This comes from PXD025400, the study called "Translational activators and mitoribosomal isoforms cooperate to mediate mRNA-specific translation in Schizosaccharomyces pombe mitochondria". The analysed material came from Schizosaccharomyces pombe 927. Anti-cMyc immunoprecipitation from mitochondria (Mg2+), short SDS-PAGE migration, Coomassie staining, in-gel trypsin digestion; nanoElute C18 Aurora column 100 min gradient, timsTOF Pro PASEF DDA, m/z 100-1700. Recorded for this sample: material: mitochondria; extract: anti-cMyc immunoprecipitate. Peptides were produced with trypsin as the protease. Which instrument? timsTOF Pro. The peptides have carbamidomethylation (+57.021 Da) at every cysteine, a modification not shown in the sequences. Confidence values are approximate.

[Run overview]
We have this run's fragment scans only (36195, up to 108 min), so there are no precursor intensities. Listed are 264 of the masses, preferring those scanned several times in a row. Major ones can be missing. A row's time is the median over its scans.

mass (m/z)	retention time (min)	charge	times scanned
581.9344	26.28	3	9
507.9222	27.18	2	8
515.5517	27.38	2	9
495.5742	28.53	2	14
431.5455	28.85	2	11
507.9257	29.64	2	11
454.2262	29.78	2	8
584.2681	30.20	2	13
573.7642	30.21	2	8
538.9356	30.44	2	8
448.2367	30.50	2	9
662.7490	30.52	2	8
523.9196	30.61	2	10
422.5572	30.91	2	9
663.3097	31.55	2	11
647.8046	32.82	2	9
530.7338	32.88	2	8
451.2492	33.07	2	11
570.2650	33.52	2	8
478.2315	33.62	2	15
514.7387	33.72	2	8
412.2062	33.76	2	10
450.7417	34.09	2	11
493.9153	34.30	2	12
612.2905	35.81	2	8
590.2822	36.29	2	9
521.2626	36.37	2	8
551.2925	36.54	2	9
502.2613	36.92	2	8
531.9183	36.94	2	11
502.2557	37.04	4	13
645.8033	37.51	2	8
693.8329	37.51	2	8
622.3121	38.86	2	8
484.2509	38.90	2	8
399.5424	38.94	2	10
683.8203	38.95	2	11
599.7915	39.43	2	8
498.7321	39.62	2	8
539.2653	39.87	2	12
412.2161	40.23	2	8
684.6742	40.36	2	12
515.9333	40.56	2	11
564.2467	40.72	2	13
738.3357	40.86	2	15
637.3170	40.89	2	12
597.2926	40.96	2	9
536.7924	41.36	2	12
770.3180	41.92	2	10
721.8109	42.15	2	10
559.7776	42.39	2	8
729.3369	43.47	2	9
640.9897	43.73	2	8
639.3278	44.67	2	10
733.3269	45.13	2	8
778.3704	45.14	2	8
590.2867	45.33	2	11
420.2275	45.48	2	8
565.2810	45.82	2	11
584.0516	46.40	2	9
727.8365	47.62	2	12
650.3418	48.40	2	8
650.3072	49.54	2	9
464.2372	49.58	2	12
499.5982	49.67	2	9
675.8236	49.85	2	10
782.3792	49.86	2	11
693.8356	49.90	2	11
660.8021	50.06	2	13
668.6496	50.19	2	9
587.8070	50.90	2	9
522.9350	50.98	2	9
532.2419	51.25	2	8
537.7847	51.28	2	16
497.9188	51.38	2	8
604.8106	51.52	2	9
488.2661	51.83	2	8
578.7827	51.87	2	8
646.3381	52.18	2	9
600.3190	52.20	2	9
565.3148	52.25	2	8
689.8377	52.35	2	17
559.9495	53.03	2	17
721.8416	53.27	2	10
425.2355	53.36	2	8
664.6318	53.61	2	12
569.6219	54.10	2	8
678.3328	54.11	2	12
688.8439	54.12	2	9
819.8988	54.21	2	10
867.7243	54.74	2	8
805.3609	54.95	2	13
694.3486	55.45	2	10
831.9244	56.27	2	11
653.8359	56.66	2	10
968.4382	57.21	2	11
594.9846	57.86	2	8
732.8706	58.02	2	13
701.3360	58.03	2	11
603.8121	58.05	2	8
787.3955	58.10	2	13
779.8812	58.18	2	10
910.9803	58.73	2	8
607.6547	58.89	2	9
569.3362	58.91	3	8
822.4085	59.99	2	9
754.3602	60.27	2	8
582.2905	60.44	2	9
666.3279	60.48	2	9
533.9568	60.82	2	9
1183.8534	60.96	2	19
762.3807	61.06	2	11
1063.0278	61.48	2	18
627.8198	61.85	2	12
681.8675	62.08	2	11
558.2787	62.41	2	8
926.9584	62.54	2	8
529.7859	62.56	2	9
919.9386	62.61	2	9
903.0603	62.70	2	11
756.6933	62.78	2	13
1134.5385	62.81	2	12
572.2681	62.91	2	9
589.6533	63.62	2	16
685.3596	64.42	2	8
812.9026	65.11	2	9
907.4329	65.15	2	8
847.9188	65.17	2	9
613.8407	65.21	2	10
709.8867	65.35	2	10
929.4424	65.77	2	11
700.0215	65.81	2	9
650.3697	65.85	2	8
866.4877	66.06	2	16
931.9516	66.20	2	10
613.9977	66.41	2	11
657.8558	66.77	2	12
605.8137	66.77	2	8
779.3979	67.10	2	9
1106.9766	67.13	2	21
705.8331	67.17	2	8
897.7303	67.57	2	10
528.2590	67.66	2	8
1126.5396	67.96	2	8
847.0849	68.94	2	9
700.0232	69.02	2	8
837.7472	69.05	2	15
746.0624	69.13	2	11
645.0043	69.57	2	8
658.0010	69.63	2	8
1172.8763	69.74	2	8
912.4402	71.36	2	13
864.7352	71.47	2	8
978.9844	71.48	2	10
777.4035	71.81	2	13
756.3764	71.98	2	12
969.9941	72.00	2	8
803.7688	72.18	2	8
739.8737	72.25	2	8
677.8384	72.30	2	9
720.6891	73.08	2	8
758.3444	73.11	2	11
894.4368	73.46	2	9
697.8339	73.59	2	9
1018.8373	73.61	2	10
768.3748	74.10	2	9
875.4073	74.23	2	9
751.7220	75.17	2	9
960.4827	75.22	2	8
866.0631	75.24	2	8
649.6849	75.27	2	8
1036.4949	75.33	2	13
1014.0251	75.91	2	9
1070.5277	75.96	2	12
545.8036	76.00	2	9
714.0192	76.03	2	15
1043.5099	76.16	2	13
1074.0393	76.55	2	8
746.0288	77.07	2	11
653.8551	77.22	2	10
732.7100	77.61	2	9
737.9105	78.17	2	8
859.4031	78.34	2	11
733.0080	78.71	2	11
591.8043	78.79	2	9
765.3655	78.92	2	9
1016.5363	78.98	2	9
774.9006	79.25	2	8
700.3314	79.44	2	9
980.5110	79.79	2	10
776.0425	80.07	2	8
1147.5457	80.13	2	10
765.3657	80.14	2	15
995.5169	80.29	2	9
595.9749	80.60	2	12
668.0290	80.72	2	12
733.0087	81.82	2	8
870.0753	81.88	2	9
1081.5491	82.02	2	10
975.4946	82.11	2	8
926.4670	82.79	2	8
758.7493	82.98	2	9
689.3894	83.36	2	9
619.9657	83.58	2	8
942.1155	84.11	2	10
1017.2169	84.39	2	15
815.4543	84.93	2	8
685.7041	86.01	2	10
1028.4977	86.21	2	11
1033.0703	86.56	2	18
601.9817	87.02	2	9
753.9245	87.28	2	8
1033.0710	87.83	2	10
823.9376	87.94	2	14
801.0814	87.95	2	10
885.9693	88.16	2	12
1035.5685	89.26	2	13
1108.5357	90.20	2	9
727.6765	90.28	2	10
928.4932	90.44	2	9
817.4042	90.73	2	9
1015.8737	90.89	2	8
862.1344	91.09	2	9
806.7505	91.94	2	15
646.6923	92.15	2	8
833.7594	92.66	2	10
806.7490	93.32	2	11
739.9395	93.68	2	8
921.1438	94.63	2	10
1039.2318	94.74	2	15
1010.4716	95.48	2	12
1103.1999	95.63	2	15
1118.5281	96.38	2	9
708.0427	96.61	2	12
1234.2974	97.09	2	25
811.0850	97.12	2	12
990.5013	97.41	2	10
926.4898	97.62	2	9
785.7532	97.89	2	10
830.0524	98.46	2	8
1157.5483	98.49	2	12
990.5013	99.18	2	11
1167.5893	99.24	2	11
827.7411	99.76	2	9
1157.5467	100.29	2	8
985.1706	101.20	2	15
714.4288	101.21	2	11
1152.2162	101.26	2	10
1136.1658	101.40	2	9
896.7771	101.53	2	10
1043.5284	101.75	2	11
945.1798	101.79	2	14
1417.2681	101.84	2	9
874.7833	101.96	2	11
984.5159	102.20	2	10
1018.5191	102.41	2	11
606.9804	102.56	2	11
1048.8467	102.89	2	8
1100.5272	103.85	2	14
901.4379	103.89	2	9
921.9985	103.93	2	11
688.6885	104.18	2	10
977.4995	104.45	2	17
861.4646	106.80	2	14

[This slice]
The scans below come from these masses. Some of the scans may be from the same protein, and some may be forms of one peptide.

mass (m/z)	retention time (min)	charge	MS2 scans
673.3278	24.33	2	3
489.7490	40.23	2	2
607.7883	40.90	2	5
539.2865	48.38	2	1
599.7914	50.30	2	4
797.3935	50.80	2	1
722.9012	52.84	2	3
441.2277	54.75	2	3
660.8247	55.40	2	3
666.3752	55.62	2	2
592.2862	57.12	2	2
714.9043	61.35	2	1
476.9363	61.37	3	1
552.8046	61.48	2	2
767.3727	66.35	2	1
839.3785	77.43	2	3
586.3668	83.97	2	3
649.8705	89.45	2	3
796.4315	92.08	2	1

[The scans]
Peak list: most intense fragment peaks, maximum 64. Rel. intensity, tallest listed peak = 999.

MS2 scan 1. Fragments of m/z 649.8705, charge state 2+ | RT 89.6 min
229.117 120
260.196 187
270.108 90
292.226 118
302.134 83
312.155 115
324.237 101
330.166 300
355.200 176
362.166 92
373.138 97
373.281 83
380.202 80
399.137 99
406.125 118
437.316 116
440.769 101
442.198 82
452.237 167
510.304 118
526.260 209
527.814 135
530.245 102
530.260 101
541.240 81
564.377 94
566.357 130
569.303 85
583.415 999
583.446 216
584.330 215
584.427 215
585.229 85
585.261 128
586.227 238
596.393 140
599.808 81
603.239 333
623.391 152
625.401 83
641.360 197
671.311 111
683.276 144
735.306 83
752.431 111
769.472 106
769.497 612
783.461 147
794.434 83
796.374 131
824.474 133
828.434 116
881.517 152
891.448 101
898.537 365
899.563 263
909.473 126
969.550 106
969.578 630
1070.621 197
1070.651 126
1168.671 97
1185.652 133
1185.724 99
Marked peaks: y5 at 583.415; y8 at 969.578; y6 at 769.497; y7 at 898.537; b3 at 330.166; y10-H2O^2 at 584.330; precursor-NH3^2 at 641.360; y9 at 1070.621; y2 at 260.196; y7-NH3 at 881.517; y10 at 1185.652; b2 at 229.117; internal WPLL at 510.304; b3-H2O at 312.155; b5 at 530.245; y7-H2O^2 at 440.769; internal TAE at 302.134; y3 at 373.281
Leading candidate: IDTAEWPLLLK (0.99)
Source protein: H/ACA ribonucleoprotein complex subunit cbf5 (cbf5, O14007)

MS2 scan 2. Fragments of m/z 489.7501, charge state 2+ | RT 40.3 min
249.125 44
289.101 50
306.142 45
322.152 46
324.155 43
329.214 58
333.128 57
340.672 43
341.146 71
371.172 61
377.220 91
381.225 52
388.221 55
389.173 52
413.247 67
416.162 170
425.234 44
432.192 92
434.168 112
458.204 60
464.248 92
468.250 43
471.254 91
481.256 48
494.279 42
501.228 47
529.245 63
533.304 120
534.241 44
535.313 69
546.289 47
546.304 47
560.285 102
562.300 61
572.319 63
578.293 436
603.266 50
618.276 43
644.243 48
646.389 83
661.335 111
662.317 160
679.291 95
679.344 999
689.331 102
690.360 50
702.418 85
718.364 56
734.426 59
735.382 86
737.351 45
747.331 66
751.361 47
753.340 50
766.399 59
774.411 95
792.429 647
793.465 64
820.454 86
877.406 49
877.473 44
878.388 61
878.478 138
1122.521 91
Marked peaks: y6 at 679.344; y7 at 792.429; y5 at 578.293; y6-NH3 at 662.317; internal TNSM at 434.168; y6-H2O at 661.335; y5-H2O at 560.285; y7-H2O at 774.411; y4 at 464.248; internal NSMV at 432.192; y3 at 377.220
Leading candidate: GELTNSMVK (0.99)
Source protein: Glutathione hydrolase proenzyme 2 (ggt2, O14194)

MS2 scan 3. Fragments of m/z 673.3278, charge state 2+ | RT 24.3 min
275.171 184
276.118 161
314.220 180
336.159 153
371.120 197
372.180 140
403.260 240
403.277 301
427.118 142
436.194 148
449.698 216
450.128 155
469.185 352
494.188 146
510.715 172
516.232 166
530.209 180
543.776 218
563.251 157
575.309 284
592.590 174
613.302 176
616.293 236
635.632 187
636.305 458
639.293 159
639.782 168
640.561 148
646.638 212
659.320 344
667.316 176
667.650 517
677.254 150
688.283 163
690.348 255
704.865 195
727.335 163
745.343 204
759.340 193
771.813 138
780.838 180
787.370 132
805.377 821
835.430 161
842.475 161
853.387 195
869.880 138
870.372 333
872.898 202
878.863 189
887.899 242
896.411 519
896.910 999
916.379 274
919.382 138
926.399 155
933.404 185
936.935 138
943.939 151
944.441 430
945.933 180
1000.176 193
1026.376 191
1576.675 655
Marked peaks: -
Leading candidate: no reliable match

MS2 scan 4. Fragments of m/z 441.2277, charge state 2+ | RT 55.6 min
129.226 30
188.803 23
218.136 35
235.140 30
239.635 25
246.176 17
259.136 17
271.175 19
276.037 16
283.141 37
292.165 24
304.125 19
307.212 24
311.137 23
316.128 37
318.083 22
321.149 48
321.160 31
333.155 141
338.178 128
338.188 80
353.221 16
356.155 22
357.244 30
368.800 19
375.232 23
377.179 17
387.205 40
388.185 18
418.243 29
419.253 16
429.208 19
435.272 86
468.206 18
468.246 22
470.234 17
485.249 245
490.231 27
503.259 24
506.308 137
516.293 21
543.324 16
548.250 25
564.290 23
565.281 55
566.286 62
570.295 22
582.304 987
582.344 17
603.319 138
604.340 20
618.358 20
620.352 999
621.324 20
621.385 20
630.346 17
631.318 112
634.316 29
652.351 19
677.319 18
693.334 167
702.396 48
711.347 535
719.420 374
Marked peaks: y4 at 582.304; y5 at 711.347; y3 at 485.249; y5-H2O at 693.334; y2 at 338.178; y4-NH3 at 565.281; y4-NH3^2 at 283.141; y2-NH3 at 321.160; internal FY at 311.137; y4-H2O at 564.290
Leading candidate: GIEPFYR (0.98)
Source protein: Glutathione hydrolase proenzyme 2 (ggt2, O14194)
Likely interfering peptide: YVNAFLR, 2+, precursor 441.74. Ions: b3 at 377.179; y3 at 435.272; y4 at 506.308; y5 at 620.352; y6 at 719.420

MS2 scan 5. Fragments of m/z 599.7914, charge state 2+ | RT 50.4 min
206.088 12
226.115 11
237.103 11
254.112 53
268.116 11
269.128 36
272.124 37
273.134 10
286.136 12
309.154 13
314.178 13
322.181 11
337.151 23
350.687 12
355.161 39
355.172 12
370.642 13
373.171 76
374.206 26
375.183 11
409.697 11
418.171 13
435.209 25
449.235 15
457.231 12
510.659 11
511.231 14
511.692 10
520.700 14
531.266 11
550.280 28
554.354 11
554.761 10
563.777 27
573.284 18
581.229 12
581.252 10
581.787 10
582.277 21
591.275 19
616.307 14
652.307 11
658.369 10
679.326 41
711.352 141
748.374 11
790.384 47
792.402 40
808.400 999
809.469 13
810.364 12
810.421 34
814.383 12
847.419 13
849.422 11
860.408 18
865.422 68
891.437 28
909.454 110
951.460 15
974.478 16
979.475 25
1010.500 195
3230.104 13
Marked peaks: y6 at 808.400; y8 at 1010.500; y5 at 711.352; y7 at 909.454; b4-H2O at 373.171; b3-H2O at 272.124; y7-H2O at 891.437; precursor-NH3^2 at 591.275
Leading candidate: STTTPLYMER (0.99)
Source protein: Uncharacterized protein C14C4.04 (SPAC14C4.04, O13711)

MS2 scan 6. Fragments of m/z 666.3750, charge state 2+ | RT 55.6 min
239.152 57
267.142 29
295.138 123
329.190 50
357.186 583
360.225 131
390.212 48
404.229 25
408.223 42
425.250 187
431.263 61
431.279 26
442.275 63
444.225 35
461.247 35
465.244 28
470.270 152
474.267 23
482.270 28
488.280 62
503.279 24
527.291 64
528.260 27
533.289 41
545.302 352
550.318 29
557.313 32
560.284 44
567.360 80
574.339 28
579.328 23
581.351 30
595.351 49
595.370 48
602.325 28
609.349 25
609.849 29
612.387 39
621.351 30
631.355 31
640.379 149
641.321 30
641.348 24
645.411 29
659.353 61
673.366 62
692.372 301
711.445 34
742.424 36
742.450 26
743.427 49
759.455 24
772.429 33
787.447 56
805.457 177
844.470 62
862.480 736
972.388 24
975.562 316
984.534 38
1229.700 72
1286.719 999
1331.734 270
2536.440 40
Marked peaks: -
Leading candidate: no confident match

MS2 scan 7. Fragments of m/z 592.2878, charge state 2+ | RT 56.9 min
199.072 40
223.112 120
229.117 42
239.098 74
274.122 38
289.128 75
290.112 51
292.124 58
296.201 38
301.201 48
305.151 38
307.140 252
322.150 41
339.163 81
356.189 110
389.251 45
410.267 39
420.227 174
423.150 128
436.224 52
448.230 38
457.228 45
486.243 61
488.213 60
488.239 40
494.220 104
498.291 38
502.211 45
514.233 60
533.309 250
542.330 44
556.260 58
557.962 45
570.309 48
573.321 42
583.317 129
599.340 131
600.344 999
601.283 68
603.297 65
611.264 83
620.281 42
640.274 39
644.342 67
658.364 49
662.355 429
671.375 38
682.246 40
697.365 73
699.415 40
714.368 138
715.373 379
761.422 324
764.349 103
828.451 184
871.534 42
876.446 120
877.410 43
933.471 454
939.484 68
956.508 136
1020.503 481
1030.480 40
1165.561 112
Marked peaks: y9 at 1020.503; y8 at 933.471; y5 at 662.355; y6 at 761.422; y2 at 307.140; y4 at 533.309; y3 at 420.227; b4 at 423.150; y7 at 876.446; b7 at 764.349; y5-H2O at 644.342; b3-H2O at 290.112; internal DVEL at 457.228
Leading candidate: YSGDVELLCK (0.99)
Source protein: Uncharacterized protein C14C4.04 (SPAC14C4.04, O13711)

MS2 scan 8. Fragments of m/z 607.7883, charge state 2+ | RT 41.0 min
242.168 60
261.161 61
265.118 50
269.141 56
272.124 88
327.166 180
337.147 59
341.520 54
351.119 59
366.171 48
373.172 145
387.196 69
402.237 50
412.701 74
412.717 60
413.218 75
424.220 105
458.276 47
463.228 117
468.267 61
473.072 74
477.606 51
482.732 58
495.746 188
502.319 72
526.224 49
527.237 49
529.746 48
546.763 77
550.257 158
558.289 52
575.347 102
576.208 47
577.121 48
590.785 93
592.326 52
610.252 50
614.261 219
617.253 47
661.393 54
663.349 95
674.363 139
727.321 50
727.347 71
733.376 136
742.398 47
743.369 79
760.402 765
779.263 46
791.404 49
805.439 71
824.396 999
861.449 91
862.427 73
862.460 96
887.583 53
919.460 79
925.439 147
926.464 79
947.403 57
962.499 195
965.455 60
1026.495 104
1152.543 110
Compared with scan 5, this peptide measures about 15.99 Da heavier. Shifted by that mass: scan 5's y5 to 727.347, y6 to 824.396, y7 to 925.439, y8 to 1026.495.
Marked peaks: y6 at 824.396; y6-CH4SO at 760.402; y4 at 614.261; y8-CH4SO at 962.499; y7 at 925.439; b4-H2O at 373.172; y7^2 at 463.228; y8 at 1026.495; y5-CH4SO at 663.349; y7-CH4SO at 861.449; b3-H2O at 272.124; y6^2 at 412.701; y5 at 727.347
Leading candidate: STTTPLYM[Oxidation]ER (0.99)
Source protein: Uncharacterized protein C14C4.04 (SPAC14C4.04, O13711)

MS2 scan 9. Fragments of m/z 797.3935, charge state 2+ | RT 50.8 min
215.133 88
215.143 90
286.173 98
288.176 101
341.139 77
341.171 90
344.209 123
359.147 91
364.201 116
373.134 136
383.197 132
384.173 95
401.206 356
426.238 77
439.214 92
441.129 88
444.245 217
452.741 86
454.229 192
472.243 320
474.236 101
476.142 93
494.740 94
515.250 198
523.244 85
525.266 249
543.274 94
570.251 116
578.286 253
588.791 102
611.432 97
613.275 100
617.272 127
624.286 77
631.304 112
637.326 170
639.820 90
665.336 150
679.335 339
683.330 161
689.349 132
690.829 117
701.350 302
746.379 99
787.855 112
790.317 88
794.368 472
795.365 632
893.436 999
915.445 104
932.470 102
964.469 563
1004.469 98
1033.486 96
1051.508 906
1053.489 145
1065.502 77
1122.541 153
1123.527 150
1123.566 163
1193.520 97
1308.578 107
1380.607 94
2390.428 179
Marked peaks: y8 at 893.436; y10 at 1051.508; y9 at 964.469; y7 at 794.368; b4 at 401.206; y6 at 679.335; b5 at 472.243; b8 at 701.350; y5 at 578.286; b6-H2O at 525.266; a5 at 444.245; b5-H2O at 454.229; b8-H2O at 683.330; y11 at 1122.541; b4-H2O at 383.197; y13 at 1308.578; b10 at 915.445; y4-NH3 at 474.236; b3 at 286.173; y10-H2O at 1033.486; b6 at 543.274; b2 at 215.143
Leading candidate: TLADAASAVDTSQSTR (0.99)
Source protein: SNF1-like protein kinase ssp2 (ssp2, O74536)

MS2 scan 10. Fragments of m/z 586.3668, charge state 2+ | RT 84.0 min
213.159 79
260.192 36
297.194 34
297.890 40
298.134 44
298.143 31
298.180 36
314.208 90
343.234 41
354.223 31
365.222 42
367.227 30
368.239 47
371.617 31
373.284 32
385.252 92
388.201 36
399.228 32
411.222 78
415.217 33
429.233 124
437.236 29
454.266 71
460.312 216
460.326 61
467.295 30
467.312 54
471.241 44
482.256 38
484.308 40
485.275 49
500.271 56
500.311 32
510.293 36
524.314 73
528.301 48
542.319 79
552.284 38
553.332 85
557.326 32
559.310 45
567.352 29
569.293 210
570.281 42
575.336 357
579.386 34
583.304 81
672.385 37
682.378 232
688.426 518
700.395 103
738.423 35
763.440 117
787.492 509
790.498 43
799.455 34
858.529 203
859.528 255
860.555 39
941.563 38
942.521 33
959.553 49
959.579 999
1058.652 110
Marked peaks: y9 at 959.579; y6 at 688.426; y7 at 787.492; y5 at 575.336; y4 at 460.312; y8 at 858.529; internal LDSI at 429.233; y10 at 1058.652; b4 at 385.252; b3 at 314.208; b2 at 213.159; b5 at 484.308; y9-H2O at 941.563; y2 at 260.192; b6-H2O at 579.386; b8 at 799.455; internal VLDS at 415.217; y3 at 373.284; y5-H2O at 557.326; b4-H2O at 367.227
Leading candidate: IVTAVLDSIIK (0.99)
Source protein: Glutathione hydrolase proenzyme 2 (ggt2, O14194)

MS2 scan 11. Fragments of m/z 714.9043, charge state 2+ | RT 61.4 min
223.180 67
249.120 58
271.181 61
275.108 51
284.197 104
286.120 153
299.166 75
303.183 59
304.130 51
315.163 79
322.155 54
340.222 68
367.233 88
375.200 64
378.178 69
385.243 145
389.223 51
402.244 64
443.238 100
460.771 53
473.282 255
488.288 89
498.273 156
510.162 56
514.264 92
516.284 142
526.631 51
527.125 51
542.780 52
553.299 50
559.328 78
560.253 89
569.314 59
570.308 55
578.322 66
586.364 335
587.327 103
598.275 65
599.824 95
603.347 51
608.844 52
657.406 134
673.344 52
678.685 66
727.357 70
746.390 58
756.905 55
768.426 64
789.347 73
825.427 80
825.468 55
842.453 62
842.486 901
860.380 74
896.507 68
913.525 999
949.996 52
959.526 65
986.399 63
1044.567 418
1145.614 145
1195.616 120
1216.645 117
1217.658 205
Marked peaks: y9 at 913.525; y8 at 842.486; y10 at 1044.567; y5 at 586.364; y4 at 473.282; b5-H2O at 498.273; b4 at 385.243; y11 at 1145.614; b5 at 516.284; y6 at 657.406; y12 at 1216.645; b3 at 284.197; b6 at 587.327; y12-H2O^2 at 599.824; y10-NH3^2 at 514.264; a5 at 488.288; b4-H2O at 367.233; b9-H2O at 825.427; a6 at 559.328; y9-NH3 at 896.507; y3 at 402.244; y2 at 303.183; b6-H2O at 569.314; y8-NH3 at 825.468
Leading candidate: VLATMAQGAIAVQR (0.99)
Source protein: Uncharacterized protein C14C4.04 (SPAC14C4.04, O13711)

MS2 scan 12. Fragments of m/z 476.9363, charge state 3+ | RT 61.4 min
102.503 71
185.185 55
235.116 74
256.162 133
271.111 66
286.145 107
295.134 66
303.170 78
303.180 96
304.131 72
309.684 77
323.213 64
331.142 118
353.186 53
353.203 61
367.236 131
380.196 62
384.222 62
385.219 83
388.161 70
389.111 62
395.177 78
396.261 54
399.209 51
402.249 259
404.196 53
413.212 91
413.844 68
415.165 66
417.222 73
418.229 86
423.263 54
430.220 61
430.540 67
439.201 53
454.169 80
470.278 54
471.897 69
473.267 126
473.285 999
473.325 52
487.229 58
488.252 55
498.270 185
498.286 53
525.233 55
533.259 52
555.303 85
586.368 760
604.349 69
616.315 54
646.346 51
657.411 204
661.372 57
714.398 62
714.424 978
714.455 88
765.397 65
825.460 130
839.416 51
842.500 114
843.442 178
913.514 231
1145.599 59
The same neutral mass as scan 11, at another charge and at about the same time. Shared peaks include scan 11's y2, y3, y4, y5, y6, y8, y9 and y11.
Marked peaks: y4 at 473.285; y7 at 714.424; y5 at 586.368; y3 at 402.249; y9 at 913.514; y6 at 657.411; b5-H2O at 498.270; b9 at 843.442; b4-H2O at 367.236; y8-NH3 at 825.460; internal MAQ at 331.142; y8 at 842.500; y2 at 303.180; y3-NH3 at 385.219; internal ATM at 304.131; y11 at 1145.599
Leading candidate: VLATMAQGAIAVQR (0.99)
Source protein: Uncharacterized protein C14C4.04 (SPAC14C4.04, O13711)

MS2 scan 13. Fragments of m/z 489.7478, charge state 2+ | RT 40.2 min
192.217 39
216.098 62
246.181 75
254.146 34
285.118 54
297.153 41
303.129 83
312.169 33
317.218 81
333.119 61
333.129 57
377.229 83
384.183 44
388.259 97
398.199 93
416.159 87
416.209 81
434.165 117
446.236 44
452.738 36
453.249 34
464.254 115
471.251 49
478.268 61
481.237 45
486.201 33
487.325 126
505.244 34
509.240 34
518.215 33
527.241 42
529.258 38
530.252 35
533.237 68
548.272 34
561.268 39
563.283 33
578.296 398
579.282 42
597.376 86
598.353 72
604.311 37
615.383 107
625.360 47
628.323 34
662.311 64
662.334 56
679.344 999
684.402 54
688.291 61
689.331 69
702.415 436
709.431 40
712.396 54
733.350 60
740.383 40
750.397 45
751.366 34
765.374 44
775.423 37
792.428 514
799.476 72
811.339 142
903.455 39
The same precursor as scan 2 and at about the same time. The peaks in common include that scan's y4, y5, y6 and y7.
Marked peaks: y6 at 679.344; y7 at 792.428; y5 at 578.296; y4 at 464.254; internal TNS at 303.129; y2 at 246.181; internal TN at 216.098; internal TNS-H2O at 285.118; precursor-NH3^2 at 481.237; y5-NH3 at 561.268; y8-H2O at 903.455
Leading candidate: GELTNSMVK (0.99)
Source protein: Glutathione hydrolase proenzyme 2 (ggt2, O14194)

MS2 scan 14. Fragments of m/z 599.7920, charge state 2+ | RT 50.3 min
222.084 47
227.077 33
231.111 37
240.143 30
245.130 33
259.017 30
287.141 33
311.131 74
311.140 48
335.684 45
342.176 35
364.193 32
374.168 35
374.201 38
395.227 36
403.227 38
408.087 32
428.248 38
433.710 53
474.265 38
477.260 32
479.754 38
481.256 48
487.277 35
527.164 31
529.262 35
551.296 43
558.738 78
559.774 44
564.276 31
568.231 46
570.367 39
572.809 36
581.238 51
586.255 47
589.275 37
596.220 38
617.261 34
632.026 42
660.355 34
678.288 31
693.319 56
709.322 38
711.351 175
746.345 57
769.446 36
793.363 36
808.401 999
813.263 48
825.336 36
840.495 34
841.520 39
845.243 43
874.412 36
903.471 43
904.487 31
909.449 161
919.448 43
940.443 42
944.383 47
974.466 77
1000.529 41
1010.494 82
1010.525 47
The same precursor as scan 5 and at about the same time. Recurring here: that scan's y5, y6, y7 and y8.
Marked peaks: y6 at 808.401; y5 at 711.351; y7 at 909.449; y8 at 1010.494; y4-NH3 at 581.238
Leading candidate: STTTPLYMER (0.90)
Source protein: Uncharacterized protein C14C4.04 (SPAC14C4.04, O13711)

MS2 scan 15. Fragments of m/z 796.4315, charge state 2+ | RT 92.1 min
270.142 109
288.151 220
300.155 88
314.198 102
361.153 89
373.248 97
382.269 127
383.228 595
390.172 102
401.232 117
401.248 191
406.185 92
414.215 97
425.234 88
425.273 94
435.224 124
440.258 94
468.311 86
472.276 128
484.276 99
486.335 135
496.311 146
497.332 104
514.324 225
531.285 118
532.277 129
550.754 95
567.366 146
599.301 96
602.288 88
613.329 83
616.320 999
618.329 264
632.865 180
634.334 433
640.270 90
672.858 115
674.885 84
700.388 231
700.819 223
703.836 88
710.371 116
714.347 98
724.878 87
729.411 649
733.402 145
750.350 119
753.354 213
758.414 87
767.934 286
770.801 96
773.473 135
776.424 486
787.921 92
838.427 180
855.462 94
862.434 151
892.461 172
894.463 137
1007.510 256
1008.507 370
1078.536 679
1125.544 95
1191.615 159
Marked peaks: y5 at 616.320; y9 at 1078.536; y6 at 729.411; b4-H2O at 383.228; y8 at 1007.510; b7 at 700.388; b5 at 514.324; b3 at 288.151; y7 at 892.461; y10 at 1191.615; b5-H2O at 496.311; b4 at 401.232; b3-H2O at 270.142; y5-NH3 at 599.301; y3 at 406.185; precursor-NH3^2 at 787.921; internal LAD at 300.155
Leading candidate: LSSLLADYIPLCAR (0.99)
Source protein: Uncharacterized protein C14C4.04 (SPAC14C4.04, O13711)

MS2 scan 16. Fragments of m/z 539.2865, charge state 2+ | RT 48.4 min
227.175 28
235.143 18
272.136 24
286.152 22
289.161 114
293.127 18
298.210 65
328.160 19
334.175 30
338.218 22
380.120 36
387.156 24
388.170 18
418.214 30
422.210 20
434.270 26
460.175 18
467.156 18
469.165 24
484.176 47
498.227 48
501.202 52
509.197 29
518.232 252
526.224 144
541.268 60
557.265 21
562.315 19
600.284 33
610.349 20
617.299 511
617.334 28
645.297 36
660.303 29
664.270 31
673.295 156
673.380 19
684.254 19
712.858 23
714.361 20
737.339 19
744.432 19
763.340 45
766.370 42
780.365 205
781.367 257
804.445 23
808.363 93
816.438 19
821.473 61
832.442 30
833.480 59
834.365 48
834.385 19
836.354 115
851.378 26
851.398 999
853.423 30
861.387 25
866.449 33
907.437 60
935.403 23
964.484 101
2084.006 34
Marked peaks: y7 at 851.398; y5 at 617.299; y4 at 518.232; y6 at 780.365; y2 at 289.161; y8 at 964.484; b3 at 298.210; y4-NH3 at 501.202; y7-NH3 at 834.365; y6-NH3 at 763.340; internal AYV at 334.175; b2 at 227.175; y2-NH3 at 272.136
Leading candidate: LLAYVNDNR (0.99)
Source protein: CDP-diacylglycerol--serine O-phosphatidyltransferase (pps1, O94584)

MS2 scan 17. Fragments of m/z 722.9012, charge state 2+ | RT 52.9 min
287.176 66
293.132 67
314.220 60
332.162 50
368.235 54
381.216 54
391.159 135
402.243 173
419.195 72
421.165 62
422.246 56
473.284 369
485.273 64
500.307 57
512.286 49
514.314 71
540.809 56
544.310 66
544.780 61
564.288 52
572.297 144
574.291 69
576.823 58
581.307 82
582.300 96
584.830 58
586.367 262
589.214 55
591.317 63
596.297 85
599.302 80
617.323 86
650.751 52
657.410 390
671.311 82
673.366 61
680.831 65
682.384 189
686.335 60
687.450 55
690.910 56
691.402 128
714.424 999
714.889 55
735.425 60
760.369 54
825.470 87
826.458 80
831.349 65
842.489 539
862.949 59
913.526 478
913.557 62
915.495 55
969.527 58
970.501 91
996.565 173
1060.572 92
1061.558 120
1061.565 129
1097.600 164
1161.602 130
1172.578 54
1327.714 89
Compared with scan 11, this peptide measures about 15.99 Da heavier. Shared peaks include that scan's y3, y4, y5, y6, y8 and y9. Shifted by that mass: scan 11's y10 to 1060.572, y11 to 1161.602.
Marked peaks: y7 at 714.424; y8 at 842.489; y9 at 913.526; y6 at 657.410; y4 at 473.284; y5 at 586.367; y3 at 402.243; y10-CH4SO at 996.565; y11-H2O^2 at 572.297; y11 at 1161.602; y10 at 1060.572; y13-H2O at 1327.714; y8-NH3 at 825.470; y11^2 at 581.307; y13^2 at 673.366
Leading candidate: VLATM[Oxidation]AQGAIAVQR (0.99)
Source protein: Uncharacterized protein C14C4.04 (SPAC14C4.04, O13711)

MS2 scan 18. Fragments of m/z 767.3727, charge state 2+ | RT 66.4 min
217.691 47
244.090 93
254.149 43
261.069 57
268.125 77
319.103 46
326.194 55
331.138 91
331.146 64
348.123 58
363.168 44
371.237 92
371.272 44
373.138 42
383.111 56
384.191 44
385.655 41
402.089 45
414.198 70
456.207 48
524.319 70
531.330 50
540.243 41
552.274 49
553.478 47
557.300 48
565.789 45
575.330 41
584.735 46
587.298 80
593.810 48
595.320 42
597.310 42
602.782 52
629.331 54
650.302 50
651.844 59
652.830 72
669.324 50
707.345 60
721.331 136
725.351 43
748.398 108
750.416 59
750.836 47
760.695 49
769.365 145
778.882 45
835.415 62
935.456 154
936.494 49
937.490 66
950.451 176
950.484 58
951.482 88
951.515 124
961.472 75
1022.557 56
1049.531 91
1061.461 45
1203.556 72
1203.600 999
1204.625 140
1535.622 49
Marked peaks: y11 at 1203.600; y8 at 950.451; y6 at 748.398; y3 at 371.237; y9 at 1049.531; b3 at 331.146; y12^2 at 651.844; y5-H2O at 629.331; internal PGVSD at 456.207; internal VPG at 254.149
Leading candidate: ACVPGVSDTFEPVR (0.90)
Source protein: Spindle pole body component alp14 (alp14, O94534)

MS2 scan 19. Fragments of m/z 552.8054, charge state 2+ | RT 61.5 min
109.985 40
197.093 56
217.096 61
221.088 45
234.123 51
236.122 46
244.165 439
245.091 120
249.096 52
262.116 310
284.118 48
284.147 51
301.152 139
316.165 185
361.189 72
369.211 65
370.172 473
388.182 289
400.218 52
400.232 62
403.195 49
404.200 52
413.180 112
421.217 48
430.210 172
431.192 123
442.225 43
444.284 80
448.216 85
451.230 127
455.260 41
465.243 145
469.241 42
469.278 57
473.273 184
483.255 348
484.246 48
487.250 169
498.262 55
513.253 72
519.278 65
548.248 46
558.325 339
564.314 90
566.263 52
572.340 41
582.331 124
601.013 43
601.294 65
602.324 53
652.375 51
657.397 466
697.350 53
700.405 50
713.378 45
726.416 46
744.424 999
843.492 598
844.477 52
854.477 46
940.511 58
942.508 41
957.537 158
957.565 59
Marked peaks: y7 at 744.424; y8 at 843.492; y6 at 657.397; y2 at 244.165; y5 at 558.325; b2 at 262.116; internal SVNS at 388.182; b4-H2O at 430.210; y9 at 957.537; internal NVS at 301.152; b4-NH3 at 431.192; b2-NH3 at 245.091; b4 at 448.216; y4 at 444.284; b3 at 361.189; y9-NH3 at 940.511; internal NVSV at 400.218; a2 at 234.123; y7-H2O at 726.416
Leading candidate: FNVSVNSIPK (0.99)
Source protein: CDP-diacylglycerol--serine O-phosphatidyltransferase (pps1, O94584)

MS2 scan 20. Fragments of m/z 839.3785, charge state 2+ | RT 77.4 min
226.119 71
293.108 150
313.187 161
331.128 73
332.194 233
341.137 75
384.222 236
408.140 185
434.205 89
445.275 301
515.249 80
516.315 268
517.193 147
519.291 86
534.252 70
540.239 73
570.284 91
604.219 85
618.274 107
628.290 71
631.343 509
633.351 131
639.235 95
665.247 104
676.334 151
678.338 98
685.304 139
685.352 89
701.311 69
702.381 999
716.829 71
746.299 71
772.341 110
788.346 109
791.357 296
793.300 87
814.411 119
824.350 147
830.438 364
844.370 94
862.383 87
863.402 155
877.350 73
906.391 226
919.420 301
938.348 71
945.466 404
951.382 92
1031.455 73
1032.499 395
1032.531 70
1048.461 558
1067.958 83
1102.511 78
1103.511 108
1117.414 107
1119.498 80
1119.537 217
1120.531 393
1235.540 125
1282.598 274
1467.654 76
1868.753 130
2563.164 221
Marked peaks: -
Leading candidate: no reliable match

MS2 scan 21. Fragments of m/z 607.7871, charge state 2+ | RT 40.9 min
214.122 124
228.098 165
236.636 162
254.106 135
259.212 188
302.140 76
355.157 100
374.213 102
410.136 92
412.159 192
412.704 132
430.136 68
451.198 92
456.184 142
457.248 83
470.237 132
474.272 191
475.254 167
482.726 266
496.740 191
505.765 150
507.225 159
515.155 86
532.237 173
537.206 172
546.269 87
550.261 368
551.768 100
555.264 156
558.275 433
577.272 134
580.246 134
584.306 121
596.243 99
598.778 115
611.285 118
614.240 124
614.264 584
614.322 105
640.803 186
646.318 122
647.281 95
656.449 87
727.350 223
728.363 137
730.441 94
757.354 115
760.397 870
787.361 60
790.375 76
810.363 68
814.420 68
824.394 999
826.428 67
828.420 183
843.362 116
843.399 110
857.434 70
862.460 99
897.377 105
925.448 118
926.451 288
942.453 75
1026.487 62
Same precursor as scan 8 and at about the same time. Shared peaks include that scan's y4, y5, y6, y6^2, y7 and y8.
Marked peaks: y6 at 824.394; y6-CH4SO at 760.397; y4 at 614.264; y4-CH4SO at 550.261; y5 at 727.350; internal TPLY at 475.254; y9-H2O^2 at 555.264; y6^2 at 412.704; y7 at 925.448; precursor-H2O^2 at 598.778; y4-H2O at 596.243; y3 at 451.198; y8 at 1026.487
Leading candidate: STTTPLYM[Oxidation]ER (0.99)
Source protein: Uncharacterized protein C14C4.04 (SPAC14C4.04, O13711)

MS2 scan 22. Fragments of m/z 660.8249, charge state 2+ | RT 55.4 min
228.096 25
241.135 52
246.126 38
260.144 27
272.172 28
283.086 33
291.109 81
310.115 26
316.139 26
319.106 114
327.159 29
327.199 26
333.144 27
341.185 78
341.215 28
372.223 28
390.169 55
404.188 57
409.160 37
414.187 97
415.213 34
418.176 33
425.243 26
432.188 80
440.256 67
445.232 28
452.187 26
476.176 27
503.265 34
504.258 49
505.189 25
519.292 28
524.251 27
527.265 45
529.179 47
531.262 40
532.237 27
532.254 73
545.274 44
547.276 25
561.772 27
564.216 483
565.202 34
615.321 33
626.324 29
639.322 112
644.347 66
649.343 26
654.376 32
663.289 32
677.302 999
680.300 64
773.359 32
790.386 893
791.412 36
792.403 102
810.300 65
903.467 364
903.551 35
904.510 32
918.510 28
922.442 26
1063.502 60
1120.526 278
Marked peaks: y5 at 677.302; y6 at 790.386; y4 at 564.216; y7 at 903.467; y9 at 1120.526; internal TGC at 319.106; internal TGCL at 432.188; y8^2 at 532.254; b6 at 644.347; y8 at 1063.502; y3 at 404.188; b5 at 531.262; a5 at 503.265; b4 at 418.176; y6-NH3 at 773.359; b6-H2O at 626.324
Leading candidate: VTGCLIICNDR (0.99)
Source protein: H/ACA ribonucleoprotein complex subunit cbf5 (cbf5, O14007)

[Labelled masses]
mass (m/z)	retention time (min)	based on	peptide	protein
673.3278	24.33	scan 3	unassigned	-
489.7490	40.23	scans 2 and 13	GELTNSMVK	ggt2
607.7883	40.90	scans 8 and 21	STTTPLYM[Oxidation]ER	SPAC14C4.04
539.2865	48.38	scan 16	LLAYVNDNR	pps1
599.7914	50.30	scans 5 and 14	STTTPLYMER	SPAC14C4.04
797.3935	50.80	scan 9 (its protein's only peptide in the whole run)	TLADAASAVDTSQSTR	ssp2 (rests on one peptide)
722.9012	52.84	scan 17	VLATM[Oxidation]AQGAIAVQR	SPAC14C4.04
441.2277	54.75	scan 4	GIEPFYR	ggt2
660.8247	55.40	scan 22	VTGCLIICNDR	cbf5
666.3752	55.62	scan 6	unassigned	-
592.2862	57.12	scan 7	YSGDVELLCK	SPAC14C4.04
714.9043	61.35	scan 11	VLATMAQGAIAVQR	SPAC14C4.04
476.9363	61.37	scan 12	VLATMAQGAIAVQR	SPAC14C4.04
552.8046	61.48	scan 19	FNVSVNSIPK	pps1
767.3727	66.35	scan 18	ACVPGVSDTFEPVR	alp14
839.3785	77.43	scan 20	unassigned	-
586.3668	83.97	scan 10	IVTAVLDSIIK	ggt2
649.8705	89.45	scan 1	IDTAEWPLLLK	cbf5
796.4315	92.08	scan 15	LSSLLADYIPLCAR	SPAC14C4.04

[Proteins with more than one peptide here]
- Scans 1 and 22: 2 peptides of H/ACA ribonucleoprotein complex subunit cbf5 (cbf5, O14007). These scans cover residues 22-32 and 103-113 of its 474 residues.
- Scans 2, 4, 10 and 13: 3 peptides of Glutathione hydrolase proenzyme 2 (ggt2, O14194). These scans cover residues 266-281 and 516-526 of its 611 residues.
- Scans 5, 7, 8, 11, 12, 14, 15, 17 and 21: 4 peptides of Uncharacterized protein C14C4.04 (SPAC14C4.04, O13711). These scans cover residues 151-164, 170-183, 192-201 and 247-256 of its 267 residues.
- Scans 16 and 19: 2 peptides of CDP-diacylglycerol--serine O-phosphatidyltransferase (pps1, O94584). These scans cover residues 27-35 and 157-166 of its 240 residues.